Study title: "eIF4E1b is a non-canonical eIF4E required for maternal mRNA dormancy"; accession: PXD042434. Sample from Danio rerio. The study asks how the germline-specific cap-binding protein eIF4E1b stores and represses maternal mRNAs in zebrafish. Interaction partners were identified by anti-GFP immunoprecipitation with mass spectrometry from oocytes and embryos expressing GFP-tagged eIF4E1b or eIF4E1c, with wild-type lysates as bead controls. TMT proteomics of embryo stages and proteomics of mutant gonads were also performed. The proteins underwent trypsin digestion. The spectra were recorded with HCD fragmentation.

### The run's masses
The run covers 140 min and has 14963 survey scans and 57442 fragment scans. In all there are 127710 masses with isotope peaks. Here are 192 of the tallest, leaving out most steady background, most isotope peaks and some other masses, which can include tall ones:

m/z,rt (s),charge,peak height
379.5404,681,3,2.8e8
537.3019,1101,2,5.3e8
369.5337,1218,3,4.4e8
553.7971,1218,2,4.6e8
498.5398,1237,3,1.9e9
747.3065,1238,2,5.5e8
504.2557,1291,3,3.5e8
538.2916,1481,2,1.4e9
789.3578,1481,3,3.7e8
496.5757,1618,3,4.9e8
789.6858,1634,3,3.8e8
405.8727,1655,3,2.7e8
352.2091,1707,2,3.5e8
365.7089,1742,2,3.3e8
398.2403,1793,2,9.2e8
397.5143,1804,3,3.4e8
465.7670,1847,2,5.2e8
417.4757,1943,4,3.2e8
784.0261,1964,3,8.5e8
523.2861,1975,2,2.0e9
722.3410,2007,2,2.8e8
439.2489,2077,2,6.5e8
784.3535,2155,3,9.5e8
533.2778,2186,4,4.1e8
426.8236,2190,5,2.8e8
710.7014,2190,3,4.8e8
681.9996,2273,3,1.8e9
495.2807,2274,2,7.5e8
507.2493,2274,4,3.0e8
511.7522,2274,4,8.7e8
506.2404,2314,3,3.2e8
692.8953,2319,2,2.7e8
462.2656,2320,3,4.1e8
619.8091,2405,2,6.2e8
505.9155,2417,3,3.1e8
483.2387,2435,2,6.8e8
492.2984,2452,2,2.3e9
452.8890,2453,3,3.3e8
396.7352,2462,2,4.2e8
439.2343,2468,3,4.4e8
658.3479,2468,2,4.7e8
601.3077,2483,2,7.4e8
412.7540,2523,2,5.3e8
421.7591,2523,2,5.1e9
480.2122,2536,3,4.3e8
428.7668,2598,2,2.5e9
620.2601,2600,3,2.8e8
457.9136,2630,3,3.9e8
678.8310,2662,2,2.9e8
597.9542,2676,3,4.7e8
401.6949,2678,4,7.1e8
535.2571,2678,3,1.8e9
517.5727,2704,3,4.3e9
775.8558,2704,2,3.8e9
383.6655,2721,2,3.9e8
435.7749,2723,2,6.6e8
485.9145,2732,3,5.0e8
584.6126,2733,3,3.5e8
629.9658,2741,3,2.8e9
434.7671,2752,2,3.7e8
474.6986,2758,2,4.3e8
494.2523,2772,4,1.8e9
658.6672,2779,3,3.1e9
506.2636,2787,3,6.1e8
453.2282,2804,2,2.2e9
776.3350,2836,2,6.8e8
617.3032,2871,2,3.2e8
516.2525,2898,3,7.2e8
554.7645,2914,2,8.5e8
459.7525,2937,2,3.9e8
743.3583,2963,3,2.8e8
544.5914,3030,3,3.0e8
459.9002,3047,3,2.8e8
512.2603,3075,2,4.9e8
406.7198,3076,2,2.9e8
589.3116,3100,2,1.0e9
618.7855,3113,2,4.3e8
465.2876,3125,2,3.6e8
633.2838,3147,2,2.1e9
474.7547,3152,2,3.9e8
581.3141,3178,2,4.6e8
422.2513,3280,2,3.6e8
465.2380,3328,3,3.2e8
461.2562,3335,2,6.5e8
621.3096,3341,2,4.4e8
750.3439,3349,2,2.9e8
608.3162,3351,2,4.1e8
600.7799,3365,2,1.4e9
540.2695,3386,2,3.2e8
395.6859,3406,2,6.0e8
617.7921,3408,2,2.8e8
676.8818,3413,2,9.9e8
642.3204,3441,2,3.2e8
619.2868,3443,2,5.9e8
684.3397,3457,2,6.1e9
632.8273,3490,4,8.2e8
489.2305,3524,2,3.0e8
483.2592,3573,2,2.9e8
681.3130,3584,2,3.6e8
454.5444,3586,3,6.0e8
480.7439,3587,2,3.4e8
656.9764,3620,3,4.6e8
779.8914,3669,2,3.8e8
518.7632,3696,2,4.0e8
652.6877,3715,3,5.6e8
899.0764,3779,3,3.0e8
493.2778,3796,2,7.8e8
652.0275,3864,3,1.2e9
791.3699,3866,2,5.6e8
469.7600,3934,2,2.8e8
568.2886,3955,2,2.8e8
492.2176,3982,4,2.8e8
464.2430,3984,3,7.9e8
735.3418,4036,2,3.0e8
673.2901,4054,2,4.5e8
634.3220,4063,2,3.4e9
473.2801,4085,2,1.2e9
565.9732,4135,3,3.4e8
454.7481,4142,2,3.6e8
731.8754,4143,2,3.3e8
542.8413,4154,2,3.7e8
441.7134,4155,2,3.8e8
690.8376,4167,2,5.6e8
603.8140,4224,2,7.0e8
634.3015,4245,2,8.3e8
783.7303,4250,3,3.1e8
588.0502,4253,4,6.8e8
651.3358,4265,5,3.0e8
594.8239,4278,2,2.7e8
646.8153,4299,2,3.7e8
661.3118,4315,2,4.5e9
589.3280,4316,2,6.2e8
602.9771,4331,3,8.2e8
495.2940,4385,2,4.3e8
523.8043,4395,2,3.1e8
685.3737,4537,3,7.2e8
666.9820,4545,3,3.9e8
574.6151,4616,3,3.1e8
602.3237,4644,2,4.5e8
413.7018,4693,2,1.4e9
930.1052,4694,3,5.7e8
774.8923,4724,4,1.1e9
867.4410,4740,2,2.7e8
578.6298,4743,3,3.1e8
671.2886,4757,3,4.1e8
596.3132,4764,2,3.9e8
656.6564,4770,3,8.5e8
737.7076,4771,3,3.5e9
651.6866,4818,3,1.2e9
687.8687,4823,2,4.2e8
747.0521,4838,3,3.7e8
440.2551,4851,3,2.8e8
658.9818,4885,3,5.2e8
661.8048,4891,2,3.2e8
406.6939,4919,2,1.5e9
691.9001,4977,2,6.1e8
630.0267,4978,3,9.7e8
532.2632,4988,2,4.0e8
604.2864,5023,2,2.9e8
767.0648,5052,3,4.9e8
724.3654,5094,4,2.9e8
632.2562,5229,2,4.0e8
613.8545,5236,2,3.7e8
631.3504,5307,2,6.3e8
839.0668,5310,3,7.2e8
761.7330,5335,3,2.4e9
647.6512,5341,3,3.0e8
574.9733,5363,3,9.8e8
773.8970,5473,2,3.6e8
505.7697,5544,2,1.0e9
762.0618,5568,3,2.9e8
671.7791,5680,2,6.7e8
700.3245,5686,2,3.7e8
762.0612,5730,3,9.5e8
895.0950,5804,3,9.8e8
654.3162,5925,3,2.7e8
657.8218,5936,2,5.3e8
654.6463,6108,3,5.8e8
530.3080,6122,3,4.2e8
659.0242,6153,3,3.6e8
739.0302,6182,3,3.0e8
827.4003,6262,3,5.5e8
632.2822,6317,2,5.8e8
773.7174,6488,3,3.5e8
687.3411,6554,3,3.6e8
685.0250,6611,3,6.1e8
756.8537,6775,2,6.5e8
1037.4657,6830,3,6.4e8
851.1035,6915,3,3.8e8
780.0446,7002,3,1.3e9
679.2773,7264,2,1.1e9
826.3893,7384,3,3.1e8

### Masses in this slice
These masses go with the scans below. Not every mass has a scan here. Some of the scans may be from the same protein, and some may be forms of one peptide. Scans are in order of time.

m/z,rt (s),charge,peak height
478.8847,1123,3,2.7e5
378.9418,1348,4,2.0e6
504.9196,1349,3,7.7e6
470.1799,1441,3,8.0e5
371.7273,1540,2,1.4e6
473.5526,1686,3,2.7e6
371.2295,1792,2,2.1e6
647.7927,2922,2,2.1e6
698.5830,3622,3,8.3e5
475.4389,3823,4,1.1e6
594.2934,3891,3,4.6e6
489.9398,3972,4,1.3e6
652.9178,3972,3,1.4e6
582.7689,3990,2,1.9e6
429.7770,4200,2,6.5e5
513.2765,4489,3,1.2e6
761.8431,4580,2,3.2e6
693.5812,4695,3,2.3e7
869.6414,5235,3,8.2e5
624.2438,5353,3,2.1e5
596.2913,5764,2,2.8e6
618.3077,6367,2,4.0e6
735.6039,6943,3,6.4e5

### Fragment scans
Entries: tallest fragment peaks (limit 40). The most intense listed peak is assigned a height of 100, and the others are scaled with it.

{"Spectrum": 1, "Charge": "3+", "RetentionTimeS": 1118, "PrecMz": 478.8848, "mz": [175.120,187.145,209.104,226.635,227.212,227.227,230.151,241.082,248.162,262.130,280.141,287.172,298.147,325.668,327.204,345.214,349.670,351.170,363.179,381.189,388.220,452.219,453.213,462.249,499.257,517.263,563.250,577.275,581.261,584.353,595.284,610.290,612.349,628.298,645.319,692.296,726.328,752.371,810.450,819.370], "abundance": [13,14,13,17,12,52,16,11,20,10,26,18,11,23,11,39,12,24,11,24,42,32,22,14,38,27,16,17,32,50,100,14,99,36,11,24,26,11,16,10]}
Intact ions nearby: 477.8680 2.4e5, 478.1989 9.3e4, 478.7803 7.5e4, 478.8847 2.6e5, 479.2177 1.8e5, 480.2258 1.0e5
Peaks accounted for: y3 (351.170), y4 (452.219), y5 (581.261), b3 (280.141), b4 (381.189), b6 (595.284), b6^2 (298.147), b7 (726.328), y2-64 (230.151), y3-64 (287.172), y4-64 (388.220), y5-64 (517.263), y5-18 (563.250), y6-64 (645.319), y6-17 (692.296), b3-18 (262.130), b4-18 (363.179), b5-18 (462.249), b6-18 (577.275), HTVD internal (453.213)
Candidate sequences:
1. AAHTVDMQETGM(+15.99)K, probability 99%
Source protein: Very low-density lipoprotein receptor (lrp13a, A0AB32TH74)

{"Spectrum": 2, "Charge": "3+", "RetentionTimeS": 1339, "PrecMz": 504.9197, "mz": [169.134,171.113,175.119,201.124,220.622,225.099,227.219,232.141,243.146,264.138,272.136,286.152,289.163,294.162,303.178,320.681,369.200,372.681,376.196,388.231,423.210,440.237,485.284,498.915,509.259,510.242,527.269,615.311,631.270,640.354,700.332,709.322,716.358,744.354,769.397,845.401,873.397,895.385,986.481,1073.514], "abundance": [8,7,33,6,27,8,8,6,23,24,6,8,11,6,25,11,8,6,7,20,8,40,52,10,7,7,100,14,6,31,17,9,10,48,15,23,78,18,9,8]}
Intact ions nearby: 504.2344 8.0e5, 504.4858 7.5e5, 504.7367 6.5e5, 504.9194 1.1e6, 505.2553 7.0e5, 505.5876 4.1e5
Peaks accounted for: y1 (175.119), y2 (303.178), y3 (440.237), y3^2 (220.622), y4 (527.269), y4^2 (264.138), y5 (640.354), y5^2 (320.681), y6 (769.397), y11^2 (700.332), b5 (615.311), b6 (744.354), b6^2 (372.681), b7 (873.397), b8 (986.481), b9 (1073.514), y2-17 (286.152), y3-17 (423.210), y4-18 (509.259), y4-17 (510.242), y6-18^2 (376.196), a2 (201.124), a6 (716.358), a7 (845.401), prec-18^3 (498.915), SH internal (225.099), DR internal (272.136)
Candidate sequences:
1. LDRETEELSHQR, probability 99%
Source protein: Endothelial differentiation-related factor 1 homolog (edf1, Q6PBY3)

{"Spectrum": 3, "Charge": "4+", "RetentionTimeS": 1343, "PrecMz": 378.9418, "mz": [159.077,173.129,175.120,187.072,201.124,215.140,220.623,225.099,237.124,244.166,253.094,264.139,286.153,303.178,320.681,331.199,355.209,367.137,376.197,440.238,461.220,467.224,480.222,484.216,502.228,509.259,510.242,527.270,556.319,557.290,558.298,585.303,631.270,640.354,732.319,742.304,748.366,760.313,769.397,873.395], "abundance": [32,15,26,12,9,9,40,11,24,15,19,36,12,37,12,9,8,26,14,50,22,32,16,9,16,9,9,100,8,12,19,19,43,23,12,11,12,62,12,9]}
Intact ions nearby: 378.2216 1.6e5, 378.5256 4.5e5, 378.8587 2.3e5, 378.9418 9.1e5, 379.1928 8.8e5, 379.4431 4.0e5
The same neutral mass as scan 2, in a different charge state and at about the same time. The peaks in common include that scan's y2, y3, y3^2, y4, y4^2, y5, y5^2 and y6.
Peaks accounted for: y1 (175.120), y2 (303.178), y3 (440.238), y3^2 (220.623), y4 (527.270), y4^2 (264.139), y5 (640.354), y5^2 (320.681), y6 (769.397), y11^3 (467.224), b7 (873.395), y2-17 (286.153), y4-18 (509.259), y4-17 (510.242), y6-18^2 (376.197), a2 (201.124), SH internal (225.099), DRET internal (502.228)
Candidate sequences:
1. LDRETEELSHQR, probability 99%
Source protein: Endothelial differentiation-related factor 1 homolog (edf1, Q6PBY3)

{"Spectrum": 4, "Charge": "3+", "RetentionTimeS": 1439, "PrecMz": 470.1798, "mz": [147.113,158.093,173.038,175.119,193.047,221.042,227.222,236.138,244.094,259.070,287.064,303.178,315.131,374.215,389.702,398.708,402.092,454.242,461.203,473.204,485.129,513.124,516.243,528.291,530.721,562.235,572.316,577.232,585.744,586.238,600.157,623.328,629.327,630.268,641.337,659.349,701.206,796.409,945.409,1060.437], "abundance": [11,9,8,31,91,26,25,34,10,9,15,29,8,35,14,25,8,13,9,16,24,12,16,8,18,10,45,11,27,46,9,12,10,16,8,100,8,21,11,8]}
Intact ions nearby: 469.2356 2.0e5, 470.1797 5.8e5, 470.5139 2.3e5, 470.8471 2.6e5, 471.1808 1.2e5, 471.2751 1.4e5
Peaks accounted for: y1 (175.119), y3 (303.178), y4 (374.215), y5^2 (236.138), y6 (572.316), y7 (659.349), y8 (796.409), y8^2 (398.708), y9 (945.409), y9^2 (473.204), y10 (1060.437), y10^2 (530.721), y12^2 (630.268), b2 (221.042), y1-17 (158.093), y5-17 (454.242), y7-18 (641.337), y8-18^2 (389.702), y11-18^2 (585.744), y11-17^2 (586.238), a2 (193.047), QD internal (244.094), C[+45.9877]H-28 internal (259.070), C[+45.9877]H internal (287.064), AQD internal (315.131), DC[+45.9877]H internal (402.092)
Candidate sequences:
1. C[+45.9877]AQDC[+45.9877]HSTPAGAR, probability 90%
Source protein: Very low-density lipoprotein receptor (lrp13a, A0AB32TH74)

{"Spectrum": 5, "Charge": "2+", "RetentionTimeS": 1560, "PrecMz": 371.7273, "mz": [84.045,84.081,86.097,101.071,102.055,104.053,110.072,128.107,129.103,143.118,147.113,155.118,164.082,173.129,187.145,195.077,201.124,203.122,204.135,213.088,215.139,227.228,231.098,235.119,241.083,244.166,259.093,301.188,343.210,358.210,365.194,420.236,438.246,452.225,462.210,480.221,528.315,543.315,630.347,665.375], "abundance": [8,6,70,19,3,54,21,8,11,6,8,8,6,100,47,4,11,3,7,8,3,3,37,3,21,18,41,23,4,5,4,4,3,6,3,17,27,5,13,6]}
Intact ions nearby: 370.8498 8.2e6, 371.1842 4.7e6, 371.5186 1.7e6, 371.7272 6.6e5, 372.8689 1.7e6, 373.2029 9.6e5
Peaks accounted for: y1 (147.113), y2 (244.166), y3 (358.210), y5 (528.315), b2 (215.139), y1-18 (129.103), a2 (187.145), immonium K-17 (84.081), immonium L/I (86.097)
Candidate sequences:
1. TIGINPK, probability 40%
Source protein: Very low-density lipoprotein receptor (lrp13a, A0AB32TH74), if the peptide is right

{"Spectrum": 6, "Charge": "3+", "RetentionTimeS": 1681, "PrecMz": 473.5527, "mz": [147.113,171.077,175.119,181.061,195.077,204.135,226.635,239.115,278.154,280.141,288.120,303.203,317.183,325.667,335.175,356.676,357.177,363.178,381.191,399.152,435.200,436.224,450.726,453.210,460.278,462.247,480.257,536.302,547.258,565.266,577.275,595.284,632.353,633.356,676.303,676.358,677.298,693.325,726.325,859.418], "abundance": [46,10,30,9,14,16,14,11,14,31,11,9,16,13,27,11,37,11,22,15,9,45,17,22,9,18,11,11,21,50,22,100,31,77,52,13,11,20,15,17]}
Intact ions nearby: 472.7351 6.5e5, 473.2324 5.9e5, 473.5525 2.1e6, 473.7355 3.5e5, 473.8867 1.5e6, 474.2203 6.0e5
Relative to scan 1, the neutral mass is about 16.00 Da lighter. The peaks in common include scan 1's b3, b4, b6 and b7. Moved by the same mass: scan 1's y3 to 335.175, y4 to 436.224, y5 to 565.266.
Peaks accounted for: y1 (147.113), y2 (278.154), y3 (335.175), y4 (436.224), y5 (565.266), y6 (693.325), b3 (280.141), b4 (381.191), b5 (480.257), b6 (595.284), b7 (726.325), y5-18 (547.258), y6-17 (676.303), b4-18 (363.178), b5-18 (462.247), b6-18 (577.275), HT internal (239.115), ETG internal (288.120), HTVD internal (453.210)
Candidate sequences:
1. AAHTVDMQETGMK, probability 99%
Source protein: Very low-density lipoprotein receptor (lrp13a, A0AB32TH74)

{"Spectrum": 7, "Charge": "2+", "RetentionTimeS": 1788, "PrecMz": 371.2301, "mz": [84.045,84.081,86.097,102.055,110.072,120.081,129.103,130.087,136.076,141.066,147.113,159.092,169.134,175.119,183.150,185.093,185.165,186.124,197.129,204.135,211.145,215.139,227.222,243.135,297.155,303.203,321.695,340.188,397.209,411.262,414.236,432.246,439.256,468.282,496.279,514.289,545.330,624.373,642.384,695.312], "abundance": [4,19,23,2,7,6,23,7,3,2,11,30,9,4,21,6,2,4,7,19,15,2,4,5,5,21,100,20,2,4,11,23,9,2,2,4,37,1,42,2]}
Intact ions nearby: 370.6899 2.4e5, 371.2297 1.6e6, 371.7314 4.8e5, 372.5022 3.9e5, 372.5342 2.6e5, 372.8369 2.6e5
Peaks accounted for: y1 (147.113), y2 (204.135), y3 (303.203), y4 (432.246), y5 (545.330), y6 (642.384), y6^2 (321.695), b2 (197.129), b4 (439.256), y1-18 (129.103), y1-17 (130.087), y2-18 (186.124), y4-18 (414.236), y6-18 (624.373), a2 (169.134), a4 (411.262), PL-28 internal (183.150), PL internal (211.145), LE-28 internal (215.139), LE internal (243.135), PLE internal (340.188), PLEVG internal (496.279), immonium E-18 (84.045), immonium K-17 (84.081), immonium L/I (86.097), immonium E (102.055)
Candidate sequences:
1. VPLEVGK, probability 99%
Source protein: Endothelial differentiation-related factor 1 homolog (edf1, Q6PBY3)

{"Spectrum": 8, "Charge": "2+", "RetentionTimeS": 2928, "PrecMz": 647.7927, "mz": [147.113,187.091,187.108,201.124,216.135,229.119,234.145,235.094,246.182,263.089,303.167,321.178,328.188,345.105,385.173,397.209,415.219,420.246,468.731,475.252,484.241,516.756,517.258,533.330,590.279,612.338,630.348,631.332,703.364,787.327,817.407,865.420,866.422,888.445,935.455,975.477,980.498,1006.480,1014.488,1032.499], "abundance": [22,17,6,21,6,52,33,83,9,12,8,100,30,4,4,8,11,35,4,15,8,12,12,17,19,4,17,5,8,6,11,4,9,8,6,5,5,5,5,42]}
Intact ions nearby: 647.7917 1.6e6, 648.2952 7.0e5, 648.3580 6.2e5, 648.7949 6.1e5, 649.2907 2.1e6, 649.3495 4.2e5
Peaks accounted for: y1 (147.113), y2 (246.182), y5 (475.252), y6 (590.279), y7 (703.364), y8 (817.407), y9 (888.445), y10 (975.477), y11 (1032.499), y11^2 (516.756), b2 (263.089), y11-18 (1014.488), a2 (235.094), DGGD internal (345.105), y11^2 isotope (517.258)
Candidate sequences:
1. C[+45.9877]IGSANIDGGDVK, probability 90%
Source protein: Very low-density lipoprotein receptor (lrp13a, A0AB32TH74)

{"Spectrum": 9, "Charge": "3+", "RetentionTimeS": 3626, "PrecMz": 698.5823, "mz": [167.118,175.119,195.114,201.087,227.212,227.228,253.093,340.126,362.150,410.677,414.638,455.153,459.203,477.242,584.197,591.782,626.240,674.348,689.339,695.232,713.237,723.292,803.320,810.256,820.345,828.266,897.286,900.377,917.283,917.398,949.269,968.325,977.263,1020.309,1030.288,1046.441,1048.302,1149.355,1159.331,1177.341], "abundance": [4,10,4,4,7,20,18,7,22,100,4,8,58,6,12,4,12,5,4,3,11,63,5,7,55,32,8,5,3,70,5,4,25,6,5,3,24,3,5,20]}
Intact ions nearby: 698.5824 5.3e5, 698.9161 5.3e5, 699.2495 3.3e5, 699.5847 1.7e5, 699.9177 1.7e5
Peaks accounted for: y1 (175.119), y4 (477.242), y5 (626.240), y6 (723.292), y6^2 (362.150), y7 (820.345), y7^2 (410.677), y8 (917.398), y8^2 (459.203), y9 (1046.441), b2 (253.093), b3 (340.126), b4 (455.153), b5 (584.197), b6 (713.237), b7 (828.266), b7^2 (414.638), b8 (977.263), b9 (1048.302), b10 (1177.341), y7-17 (803.320), y8-17 (900.377), b6-18 (695.232), b7-18 (810.256), b9-18 (1030.288), b10-18 (1159.331), a8 (949.269), a9 (1020.309), a10 (1149.355), PP-28 internal (167.118), PP internal (195.114), AE internal (201.087)
Candidate sequences:
1. DHSDEEDC[+45.9877]AEPPPC[+45.9877]STNR, probability 90%
Source protein: Very low-density lipoprotein receptor (lrp13a, A0AB32TH74)

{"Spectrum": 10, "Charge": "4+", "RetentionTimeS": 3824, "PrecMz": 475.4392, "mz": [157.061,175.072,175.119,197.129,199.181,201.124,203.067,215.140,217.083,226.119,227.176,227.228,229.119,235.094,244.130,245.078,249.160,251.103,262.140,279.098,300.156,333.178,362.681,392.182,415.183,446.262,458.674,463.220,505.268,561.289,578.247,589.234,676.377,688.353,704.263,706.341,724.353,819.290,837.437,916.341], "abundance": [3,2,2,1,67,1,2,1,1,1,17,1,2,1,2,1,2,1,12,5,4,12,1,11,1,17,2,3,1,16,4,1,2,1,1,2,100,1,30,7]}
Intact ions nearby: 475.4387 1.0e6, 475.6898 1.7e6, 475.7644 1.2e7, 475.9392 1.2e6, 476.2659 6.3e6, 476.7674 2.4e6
Peaks accounted for: y1 (175.119), y5 (589.234), y6 (704.263), y7 (819.290), y8 (916.341), y8^2 (458.674), b2 (203.067), a2 (175.072)
Candidate sequences:
1. SDELNC[+45.9877]FKPDDGC[+45.9877]AHR, probability 90%
Source protein: Very low-density lipoprotein receptor (lrp13a, A0AB32TH74)
Another precursor seems to contribute: LLYDLADK (2+), giving b2 (227.176), y2 (262.140), y3 (333.178), y4 (446.262), b4 (505.268), y5 (561.289), y6 (724.353), y7 (837.437)

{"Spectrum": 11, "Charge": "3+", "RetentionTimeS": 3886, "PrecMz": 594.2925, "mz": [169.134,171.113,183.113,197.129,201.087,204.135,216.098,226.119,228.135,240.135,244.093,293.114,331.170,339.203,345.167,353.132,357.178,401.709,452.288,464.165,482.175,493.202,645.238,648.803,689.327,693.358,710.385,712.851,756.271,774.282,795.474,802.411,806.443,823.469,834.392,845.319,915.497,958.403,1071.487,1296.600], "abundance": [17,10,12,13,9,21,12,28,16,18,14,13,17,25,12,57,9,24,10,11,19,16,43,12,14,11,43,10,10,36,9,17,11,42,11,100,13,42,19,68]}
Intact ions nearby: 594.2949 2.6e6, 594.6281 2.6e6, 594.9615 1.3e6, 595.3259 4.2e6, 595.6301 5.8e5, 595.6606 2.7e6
Peaks accounted for: y2 (204.135), y3 (353.132), y4 (482.175), y5 (645.238), y6 (774.282), y7 (845.319), y8 (958.403), y9 (1071.487), y11 (1296.600), y11^2 (648.803), y12^2 (712.851), y14^2 (834.392), b2 (228.135), b3 (357.178), b6 (710.385), b7 (823.469), y4-18 (464.165), y6-18 (756.271), b6-17 (693.358), b7-17 (806.443), a7 (795.474), AE internal (201.087), NE-28 internal (216.098), PQ internal (226.119), NE internal (244.093), EY internal (293.114), PQI internal (339.203), PQII internal (452.288)
Candidate sequences:
1. INEKPQIIAEYEC[+45.9877]GK, probability 90%
Source protein: Endothelial differentiation-related factor 1 homolog (edf1, Q6PBY3)

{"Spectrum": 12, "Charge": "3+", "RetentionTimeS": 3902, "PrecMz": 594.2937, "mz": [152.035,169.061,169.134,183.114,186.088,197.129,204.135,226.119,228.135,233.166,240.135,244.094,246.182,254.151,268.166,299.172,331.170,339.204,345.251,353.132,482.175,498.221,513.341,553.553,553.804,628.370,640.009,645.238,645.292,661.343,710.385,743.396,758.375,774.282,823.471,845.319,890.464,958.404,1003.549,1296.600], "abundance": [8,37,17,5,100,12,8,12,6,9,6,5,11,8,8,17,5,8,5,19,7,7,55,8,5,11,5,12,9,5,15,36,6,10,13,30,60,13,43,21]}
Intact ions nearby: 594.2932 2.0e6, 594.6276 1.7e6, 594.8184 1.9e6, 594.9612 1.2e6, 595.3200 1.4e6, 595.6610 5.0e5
The same precursor as scan 11 and at about the same time. Shared peaks include scan 11's y2, y3, y4, y5, y6, y7, y8 and y11.
Peaks accounted for: y2 (204.135), y3 (353.132), y4 (482.175), y5 (645.238), y6 (774.282), y7 (845.319), y8 (958.404), y11 (1296.600), b2 (228.135), b6 (710.385), b7 (823.471), PQI internal (339.204)
Candidate sequences:
1. INEKPQIIAEYEC[+45.9877]GK, probability 90%
Source protein: Endothelial differentiation-related factor 1 homolog (edf1, Q6PBY3)
Another precursor seems to contribute: GQLFDDPAVVK (2+), giving b2 (186.088), y2 (246.182), b3 (299.172), y3 (345.251), y5 (513.341), y6 (628.370), y7 (743.396), y8 (890.464), y9 (1003.549)

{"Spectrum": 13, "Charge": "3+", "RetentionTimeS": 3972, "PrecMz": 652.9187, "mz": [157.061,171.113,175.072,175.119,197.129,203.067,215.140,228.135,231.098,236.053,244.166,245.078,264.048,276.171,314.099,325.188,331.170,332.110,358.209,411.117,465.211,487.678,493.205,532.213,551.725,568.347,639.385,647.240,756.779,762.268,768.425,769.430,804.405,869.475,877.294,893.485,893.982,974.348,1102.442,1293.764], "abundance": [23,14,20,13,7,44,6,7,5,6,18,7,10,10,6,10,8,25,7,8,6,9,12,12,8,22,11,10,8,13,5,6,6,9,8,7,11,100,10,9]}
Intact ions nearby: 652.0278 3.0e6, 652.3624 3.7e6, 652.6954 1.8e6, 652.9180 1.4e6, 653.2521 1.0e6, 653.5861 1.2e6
Peaks accounted for: y1 (175.119), y4 (532.213), y5 (647.240), y6 (762.268), y7 (877.294), y8 (974.348), y8^2 (487.678), y9 (1102.442), y9^2 (551.725), y12^2 (756.779), b2 (203.067), b3 (332.110), b3-18 (314.099), a2 (175.072), LN internal (228.135), NC[+45.9877]-28 internal (236.053), DE internal (245.078), NC[+45.9877] internal (264.048), FK internal (276.171), NC[+45.9877]F internal (411.117)
Candidate sequences:
1. SDELNC[+45.9877]FKPDDDC[+45.9877]AHR, probability 90%
Source protein: Very low-density lipoprotein receptor (lrp13a, A0AB32TH74)
Another precursor seems to contribute: VAPEEHPVLLTEAPLNPK (3+), giving b2 (171.113), y2 (244.166), y3 (358.209), y5 (568.347), y6 (639.385), y7 (768.425), y8 (869.475)

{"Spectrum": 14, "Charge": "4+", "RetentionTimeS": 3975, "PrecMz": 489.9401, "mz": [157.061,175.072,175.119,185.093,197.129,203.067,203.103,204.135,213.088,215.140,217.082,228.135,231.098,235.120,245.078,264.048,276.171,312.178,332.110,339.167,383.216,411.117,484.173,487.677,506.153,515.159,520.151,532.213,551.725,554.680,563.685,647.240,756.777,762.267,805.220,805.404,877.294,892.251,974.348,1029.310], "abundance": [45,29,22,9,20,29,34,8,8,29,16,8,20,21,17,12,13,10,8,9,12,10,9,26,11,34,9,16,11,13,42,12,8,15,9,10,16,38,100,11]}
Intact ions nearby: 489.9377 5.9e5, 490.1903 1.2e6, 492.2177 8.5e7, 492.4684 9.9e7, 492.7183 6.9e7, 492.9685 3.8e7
Same neutral mass as scan 13, in a different charge state and at about the same time. Shared peaks include that scan's y4, y5, y6, y7, y8, y8^2, y9^2 and y12^2.
Peaks accounted for: y1 (175.119), y2 (312.178), y3 (383.216), y4 (532.213), y5 (647.240), y6 (762.267), y7 (877.294), y8 (974.348), y8^2 (487.677), y9^2 (551.725), y12^2 (756.777), b2 (203.067), b3 (332.110), a2 (175.072), PD-28 internal (185.093), PD internal (213.088), DE-28 internal (217.082), LN internal (228.135), DE internal (245.078), NC[+45.9877] internal (264.048), FK internal (276.171), NC[+45.9877]F internal (411.117)
Candidate sequences:
1. SDELNC[+45.9877]FKPDDDC[+45.9877]AHR, probability 90%
Source protein: Very low-density lipoprotein receptor (lrp13a, A0AB32TH74)

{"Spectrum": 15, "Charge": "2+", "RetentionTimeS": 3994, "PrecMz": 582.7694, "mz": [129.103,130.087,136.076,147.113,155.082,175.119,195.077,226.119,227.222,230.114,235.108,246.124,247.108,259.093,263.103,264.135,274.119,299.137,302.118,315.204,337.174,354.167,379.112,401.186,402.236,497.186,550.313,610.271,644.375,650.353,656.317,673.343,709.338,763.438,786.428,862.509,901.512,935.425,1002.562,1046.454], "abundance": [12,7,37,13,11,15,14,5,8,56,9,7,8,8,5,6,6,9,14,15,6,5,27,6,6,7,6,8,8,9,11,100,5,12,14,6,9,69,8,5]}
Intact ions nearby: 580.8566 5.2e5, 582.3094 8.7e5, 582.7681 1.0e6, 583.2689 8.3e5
Peaks accounted for: y1 (175.119), y5 (673.343), y5^2 (337.174), y6 (786.428), y7 (935.425), b2 (230.114), b3 (379.112), y5-17 (656.317), y8-17 (1046.454), PQ internal (226.119), SW-28 internal (246.124), SW internal (274.119)
Candidate sequences:
1. TQC[+45.9877]IPQSWR, probability 90%
Source protein: Very low-density lipoprotein receptor (lrp13a, A0AB32TH74)

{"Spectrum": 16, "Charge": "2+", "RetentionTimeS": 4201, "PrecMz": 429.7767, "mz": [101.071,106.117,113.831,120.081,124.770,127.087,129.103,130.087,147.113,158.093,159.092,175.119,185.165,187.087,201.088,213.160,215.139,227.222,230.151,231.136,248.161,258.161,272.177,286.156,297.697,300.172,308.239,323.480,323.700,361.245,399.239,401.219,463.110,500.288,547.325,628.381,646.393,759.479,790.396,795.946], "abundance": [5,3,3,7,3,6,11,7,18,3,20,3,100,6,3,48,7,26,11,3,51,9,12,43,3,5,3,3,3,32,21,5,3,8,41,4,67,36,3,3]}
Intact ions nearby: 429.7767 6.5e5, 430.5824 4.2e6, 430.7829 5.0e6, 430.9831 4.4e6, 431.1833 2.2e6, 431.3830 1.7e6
Peaks accounted for: y1 (147.113), y2 (248.161), y3 (361.245), y4 (547.325), y5 (646.393), y5^2 (323.700), y6 (759.479), b2 (213.160), y1-18 (129.103), y1-17 (130.087), y2-18 (230.151), y2-17 (231.136), y5-18 (628.381), a2 (185.165), IT internal (215.139), VW-28 internal (258.161), WI-28 internal (272.177), VW internal (286.156), WI internal (300.172), LVW internal (399.239), WIT internal (401.219), VWIT internal (500.288), immonium W (159.092)
Candidate sequences:
1. VLVWITK, probability 98%
Source protein: Very low-density lipoprotein receptor (lrp13a, A0AB32TH74)

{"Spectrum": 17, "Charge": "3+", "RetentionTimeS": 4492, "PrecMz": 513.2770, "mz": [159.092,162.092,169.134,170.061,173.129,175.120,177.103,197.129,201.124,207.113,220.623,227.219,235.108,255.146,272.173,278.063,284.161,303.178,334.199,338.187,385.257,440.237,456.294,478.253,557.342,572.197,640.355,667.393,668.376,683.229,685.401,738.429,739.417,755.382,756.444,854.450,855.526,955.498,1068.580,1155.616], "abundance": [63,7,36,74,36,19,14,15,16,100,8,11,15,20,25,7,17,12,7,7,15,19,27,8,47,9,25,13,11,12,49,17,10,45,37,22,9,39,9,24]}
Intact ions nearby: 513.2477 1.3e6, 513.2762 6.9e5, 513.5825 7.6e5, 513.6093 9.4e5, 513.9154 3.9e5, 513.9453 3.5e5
Peaks accounted for: y1 (175.120), y2 (303.178), y3 (440.237), y3^2 (220.623), y5 (640.355), y6 (755.382), y7 (854.450), y8 (955.498), y8^2 (478.253), y9 (1068.580), y10 (1155.616), PVS internal (284.161), immonium W (159.092)
Candidate sequences:
1. WPVSLTVDSLHQR, probability 99%
Source protein: Very low-density lipoprotein receptor (lrp13a, A0AB32TH74)

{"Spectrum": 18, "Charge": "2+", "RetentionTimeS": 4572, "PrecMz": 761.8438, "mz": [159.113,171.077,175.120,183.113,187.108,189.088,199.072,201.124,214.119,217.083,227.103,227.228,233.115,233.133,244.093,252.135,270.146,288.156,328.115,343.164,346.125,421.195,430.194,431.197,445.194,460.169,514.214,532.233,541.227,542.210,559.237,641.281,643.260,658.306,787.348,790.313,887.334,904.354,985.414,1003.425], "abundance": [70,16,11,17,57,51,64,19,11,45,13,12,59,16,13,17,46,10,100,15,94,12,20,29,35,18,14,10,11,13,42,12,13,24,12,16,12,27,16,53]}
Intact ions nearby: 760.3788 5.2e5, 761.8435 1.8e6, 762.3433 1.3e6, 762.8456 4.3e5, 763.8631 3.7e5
Peaks accounted for: y2 (233.115), y4 (421.195), b2 (217.083), b3 (346.125), b4 (445.194), b7 (790.313), b8 (904.354), b9 (1003.425), b2-18 (199.072), b3-18 (328.115), b5-18 (514.214), b6-18 (643.260), b8-17 (887.334), b9-18 (985.414), a2 (189.088), VS-28 internal (159.113), VT-18 internal (183.113), VS internal (187.108), VT internal (201.124), NV internal (214.119), EN internal (244.093), VTS-18 internal (270.146), VTS internal (288.156), ENV internal (343.164), SEEN internal (460.169)
Candidate sequences:
1. DTEVSEENVVTSVD, probability 99%
Source protein: Very low-density lipoprotein receptor (lrp13a, A0AB32TH74)

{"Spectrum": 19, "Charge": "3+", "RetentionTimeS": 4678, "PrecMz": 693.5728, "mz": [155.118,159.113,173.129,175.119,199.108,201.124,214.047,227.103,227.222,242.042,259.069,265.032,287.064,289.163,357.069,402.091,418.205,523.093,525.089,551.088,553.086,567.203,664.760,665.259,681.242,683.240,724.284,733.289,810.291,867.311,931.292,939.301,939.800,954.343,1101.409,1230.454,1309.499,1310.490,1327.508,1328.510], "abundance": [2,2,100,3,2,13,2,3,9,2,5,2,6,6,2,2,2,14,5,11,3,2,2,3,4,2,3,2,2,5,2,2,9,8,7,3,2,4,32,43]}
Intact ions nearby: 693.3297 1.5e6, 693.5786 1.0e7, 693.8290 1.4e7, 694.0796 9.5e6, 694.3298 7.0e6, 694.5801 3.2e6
Peaks accounted for: y1 (175.119), y2 (289.163), y3 (418.205), y4 (567.203), y5 (681.242), y6 (810.291), y7 (867.311), y8 (954.343), y9 (1101.409), y10 (1230.454), y11 (1327.508), y15^2 (939.301), b2 (201.124), y11-18 (1309.499), y11-17 (1310.490), a2 (173.129), PE-28 internal (199.108), PE internal (227.103), C[+45.9877]H-28 internal (259.069), C[+45.9877]D internal (265.032), C[+45.9877]H internal (287.064), DC[+45.9877]H internal (402.091), C[+45.9877]DC[+45.9877]H internal (551.088), y15^2 isotope (939.800), y11 isotope (1328.510)
Candidate sequences:
1. TVC[+45.9877]DC[+45.9877]HPEFSGENC[+45.9877]ENR as its M+1 isotope, probability 90%
Source protein: Very low-density lipoprotein receptor (lrp13a, A0AB32TH74)

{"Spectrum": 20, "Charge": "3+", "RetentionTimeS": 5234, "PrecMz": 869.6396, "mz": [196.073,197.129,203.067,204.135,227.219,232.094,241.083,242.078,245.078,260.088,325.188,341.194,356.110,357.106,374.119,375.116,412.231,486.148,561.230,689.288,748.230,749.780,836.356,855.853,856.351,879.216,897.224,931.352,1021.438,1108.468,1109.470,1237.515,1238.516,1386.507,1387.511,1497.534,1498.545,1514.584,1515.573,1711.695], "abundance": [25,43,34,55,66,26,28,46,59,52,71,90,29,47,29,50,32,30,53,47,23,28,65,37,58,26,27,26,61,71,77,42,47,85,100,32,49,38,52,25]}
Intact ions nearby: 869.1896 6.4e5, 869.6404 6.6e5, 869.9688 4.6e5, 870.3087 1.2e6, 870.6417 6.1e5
Peaks accounted for: y2 (204.135), y3 (341.194), y4 (412.231), y5 (561.230), y6 (689.288), y7 (836.356), y9 (1021.438), y10 (1108.468), y11 (1237.515), y12 (1386.507), y13 (1514.584), y15^2 (855.853), b3 (260.088), b4 (375.116), b7 (748.230), b8 (897.224), y13-17 (1497.534), b3-18 (242.078), b4-18 (357.106), b5-18 (486.148), b8-18 (879.216), a3 (232.094), PV internal (197.129), SD internal (203.067), DE internal (245.078), PVQ internal (325.188), DEE-18 internal (356.110), DEE internal (374.119), y15^2 isotope (856.351), y10 isotope (1109.470), y11 isotope (1238.516), y12 isotope (1387.511), y13-17 isotope (1498.545)
Candidate sequences:
1. DGSDEEDC[+45.9877]PVQC[+45.9877]ESGQFQC[+45.9877]AHGK, probability 90%
Source protein: Very low-density lipoprotein receptor (lrp13a, A0AB32TH74)

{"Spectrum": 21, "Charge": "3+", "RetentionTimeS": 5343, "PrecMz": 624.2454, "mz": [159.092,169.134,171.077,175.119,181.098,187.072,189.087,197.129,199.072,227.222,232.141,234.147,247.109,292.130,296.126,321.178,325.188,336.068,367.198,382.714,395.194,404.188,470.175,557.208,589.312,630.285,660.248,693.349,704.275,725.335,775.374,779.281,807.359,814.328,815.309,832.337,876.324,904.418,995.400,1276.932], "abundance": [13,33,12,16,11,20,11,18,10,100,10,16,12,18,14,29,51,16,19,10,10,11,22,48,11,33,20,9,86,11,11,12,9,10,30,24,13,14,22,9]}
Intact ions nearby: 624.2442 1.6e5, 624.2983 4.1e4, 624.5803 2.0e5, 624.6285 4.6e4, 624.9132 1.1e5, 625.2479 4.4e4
Peaks accounted for: y2 (234.147), y3 (321.178), y4 (470.175), y5 (557.208), y6 (704.275), y7 (832.337), y8 (995.400), b8 (876.324), y7-18 (814.328), y7-17 (815.309), b2-18 (199.072), b3-18 (296.126), b4-18 (395.194), a2 (189.087), PV-28 internal (169.134), GE internal (187.072), PV internal (197.129), YQ internal (292.130), PVQ internal (325.188), C[+45.9877]GE internal (336.068), PVQC[+45.9877]GE internal (660.248)
Candidate sequences:
1. ESPVQC[+45.9877]GEYQFSC[+45.9877]SSK, probability 90%
Source protein: Very low-density lipoprotein receptor (lrp13a, A0AB32TH74)

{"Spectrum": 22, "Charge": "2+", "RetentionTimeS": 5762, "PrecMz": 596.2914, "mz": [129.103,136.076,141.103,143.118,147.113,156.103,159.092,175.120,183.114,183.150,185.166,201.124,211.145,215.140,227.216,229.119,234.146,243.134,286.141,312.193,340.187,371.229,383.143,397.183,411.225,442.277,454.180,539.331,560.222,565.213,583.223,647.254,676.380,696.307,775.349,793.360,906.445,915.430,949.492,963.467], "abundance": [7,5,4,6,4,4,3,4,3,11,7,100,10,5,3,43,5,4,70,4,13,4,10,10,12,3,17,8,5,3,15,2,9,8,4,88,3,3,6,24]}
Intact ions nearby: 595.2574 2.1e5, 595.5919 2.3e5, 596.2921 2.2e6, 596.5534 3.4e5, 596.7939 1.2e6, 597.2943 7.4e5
Peaks accounted for: y1 (147.113), y2 (234.146), y3 (383.143), y4 (454.180), y5 (583.223), y6 (696.307), y7 (793.360), y7^2 (397.183), y8 (906.445), y9 (963.467), b2 (229.119), b3 (286.141), y1-18 (129.103), y5-18 (565.213), y7-18 (775.349), a2 (201.124), LP-28 internal (183.150), LP internal (211.145), LE-28 internal (215.140), LE internal (243.134), PLE internal (340.187), PLEA internal (411.225), PLEAC[+45.9877] internal (560.222), PLEAC[+45.9877]S internal (647.254)
Candidate sequences:
1. DIGLPLEAC[+45.9877]SK, probability 90%
Source protein: Endothelial differentiation-related factor 1 homolog (edf1, Q6PBY3)

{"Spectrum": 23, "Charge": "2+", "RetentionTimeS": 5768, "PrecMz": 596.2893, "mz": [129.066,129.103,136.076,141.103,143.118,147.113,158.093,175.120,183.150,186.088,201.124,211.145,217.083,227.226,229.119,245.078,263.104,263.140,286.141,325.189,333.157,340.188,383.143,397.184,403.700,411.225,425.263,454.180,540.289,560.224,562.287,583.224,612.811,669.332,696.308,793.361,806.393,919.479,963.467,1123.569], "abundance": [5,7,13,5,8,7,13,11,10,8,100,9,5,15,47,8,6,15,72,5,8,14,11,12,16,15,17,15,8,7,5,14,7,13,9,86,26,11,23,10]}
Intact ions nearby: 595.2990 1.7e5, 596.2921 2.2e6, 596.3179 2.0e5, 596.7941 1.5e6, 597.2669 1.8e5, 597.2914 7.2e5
Same precursor as scan 22 and at about the same time. Shared peaks include scan 22's y1, y3, y4, y5, y6, y7, y7^2 and y9.
Peaks accounted for: y1 (147.113), y3 (383.143), y4 (454.180), y5 (583.224), y6 (696.308), y7 (793.361), y7^2 (397.184), y9 (963.467), b2 (229.119), b3 (286.141), y1-18 (129.103), a2 (201.124), LP-28 internal (183.150), LP internal (211.145), PLE internal (340.188), PLEA internal (411.225), PLEAC[+45.9877] internal (560.224)
Candidate sequences:
1. DIGLPLEAC[+45.9877]SK, probability 90%
Source protein: Endothelial differentiation-related factor 1 homolog (edf1, Q6PBY3)

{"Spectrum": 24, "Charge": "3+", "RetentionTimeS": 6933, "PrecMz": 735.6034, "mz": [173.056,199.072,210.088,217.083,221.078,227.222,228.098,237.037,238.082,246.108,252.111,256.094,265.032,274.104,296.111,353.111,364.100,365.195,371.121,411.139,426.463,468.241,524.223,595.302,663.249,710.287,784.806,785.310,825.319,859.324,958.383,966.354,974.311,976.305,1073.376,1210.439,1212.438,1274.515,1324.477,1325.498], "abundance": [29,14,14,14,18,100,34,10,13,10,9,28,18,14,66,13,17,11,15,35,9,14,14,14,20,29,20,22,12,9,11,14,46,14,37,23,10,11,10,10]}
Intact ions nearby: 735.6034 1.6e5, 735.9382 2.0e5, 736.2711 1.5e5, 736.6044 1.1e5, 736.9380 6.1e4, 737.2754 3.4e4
Peaks accounted for: y2 (296.111), y3 (411.139), y4 (524.223), y6 (710.287), y7 (825.319), y8 (974.311), y9 (1073.376), y10 (1210.439), y11 (1324.477), y13^2 (784.806), y16^2 (966.354), b2 (173.056), b3 (274.104), b3-18 (256.094), b4-18 (371.121), a3 (246.108), TD-18 internal (199.072), TD internal (217.083), DC[+45.9877]-28 internal (237.037), NH internal (252.111), DC[+45.9877] internal (265.032), DC[+45.9877]V internal (364.100), LNH internal (365.195), y13^2 isotope (785.310)
Candidate sequences:
1. DGTDC[+45.9877]VMLNHVC[+45.9877]DGELDC[+45.9877]K, probability 90%
Source protein: Very low-density lipoprotein receptor (lrp13a, A0AB32TH74)

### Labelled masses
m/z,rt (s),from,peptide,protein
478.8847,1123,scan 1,AAHTVDMQETGM(+15.99)K,lrp13a
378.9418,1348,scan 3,LDRETEELSHQR,edf1
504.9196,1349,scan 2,LDRETEELSHQR,edf1
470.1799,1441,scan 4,C[+45.9877]AQDC[+45.9877]HSTPAGAR,lrp13a
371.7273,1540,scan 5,TIGINPK (only a guess),"lrp13a, if the peptide is right"
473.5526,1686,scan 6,AAHTVDMQETGMK,lrp13a
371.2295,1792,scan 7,VPLEVGK,edf1
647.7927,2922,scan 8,C[+45.9877]IGSANIDGGDVK,lrp13a
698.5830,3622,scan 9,DHSDEEDC[+45.9877]AEPPPC[+45.9877]STNR,lrp13a
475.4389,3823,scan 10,SDELNC[+45.9877]FKPDDGC[+45.9877]AHR,lrp13a
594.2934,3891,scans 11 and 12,INEKPQIIAEYEC[+45.9877]GK,edf1
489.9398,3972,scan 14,SDELNC[+45.9877]FKPDDDC[+45.9877]AHR,lrp13a
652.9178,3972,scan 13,SDELNC[+45.9877]FKPDDDC[+45.9877]AHR,lrp13a
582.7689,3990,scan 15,TQC[+45.9877]IPQSWR,lrp13a
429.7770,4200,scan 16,VLVWITK,lrp13a
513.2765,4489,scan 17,WPVSLTVDSLHQR,lrp13a
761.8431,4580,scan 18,DTEVSEENVVTSVD,lrp13a
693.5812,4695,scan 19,TVC[+45.9877]DC[+45.9877]HPEFSGENC[+45.9877]ENR as its M+1 isotope,lrp13a
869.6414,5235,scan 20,DGSDEEDC[+45.9877]PVQC[+45.9877]ESGQFQC[+45.9877]AHGK,lrp13a
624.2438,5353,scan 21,ESPVQC[+45.9877]GEYQFSC[+45.9877]SSK,lrp13a
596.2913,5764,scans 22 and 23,DIGLPLEAC[+45.9877]SK,edf1
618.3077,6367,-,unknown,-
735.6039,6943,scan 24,DGTDC[+45.9877]VMLNHVC[+45.9877]DGELDC[+45.9877]K,lrp13a

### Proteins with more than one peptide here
- Scans 1, 4, 6, 8, 9, 10, 13, 14, 15, 16, 17, 18, 19, 20, 21 and 24: 14 peptides of Very low-density lipoprotein receptor (lrp13a, A0AB32TH74). These scans cover residues 105-120, 198-239, 258-273, 334-351, 383-407, 474-486, 712-724, 734-746, 1082-1088, 1257-1273, 1313-1325 and 1342-1355 of its 1355 residues. Scan 5 may belong here too.
- Scans 2, 3, 7, 11, 12, 22 and 23: 4 peptides of Endothelial differentiation-related factor 1 homolog (edf1, Q6PBY3). These scans cover residues 60-78, 98-112 and 135-145 of its 146 residues.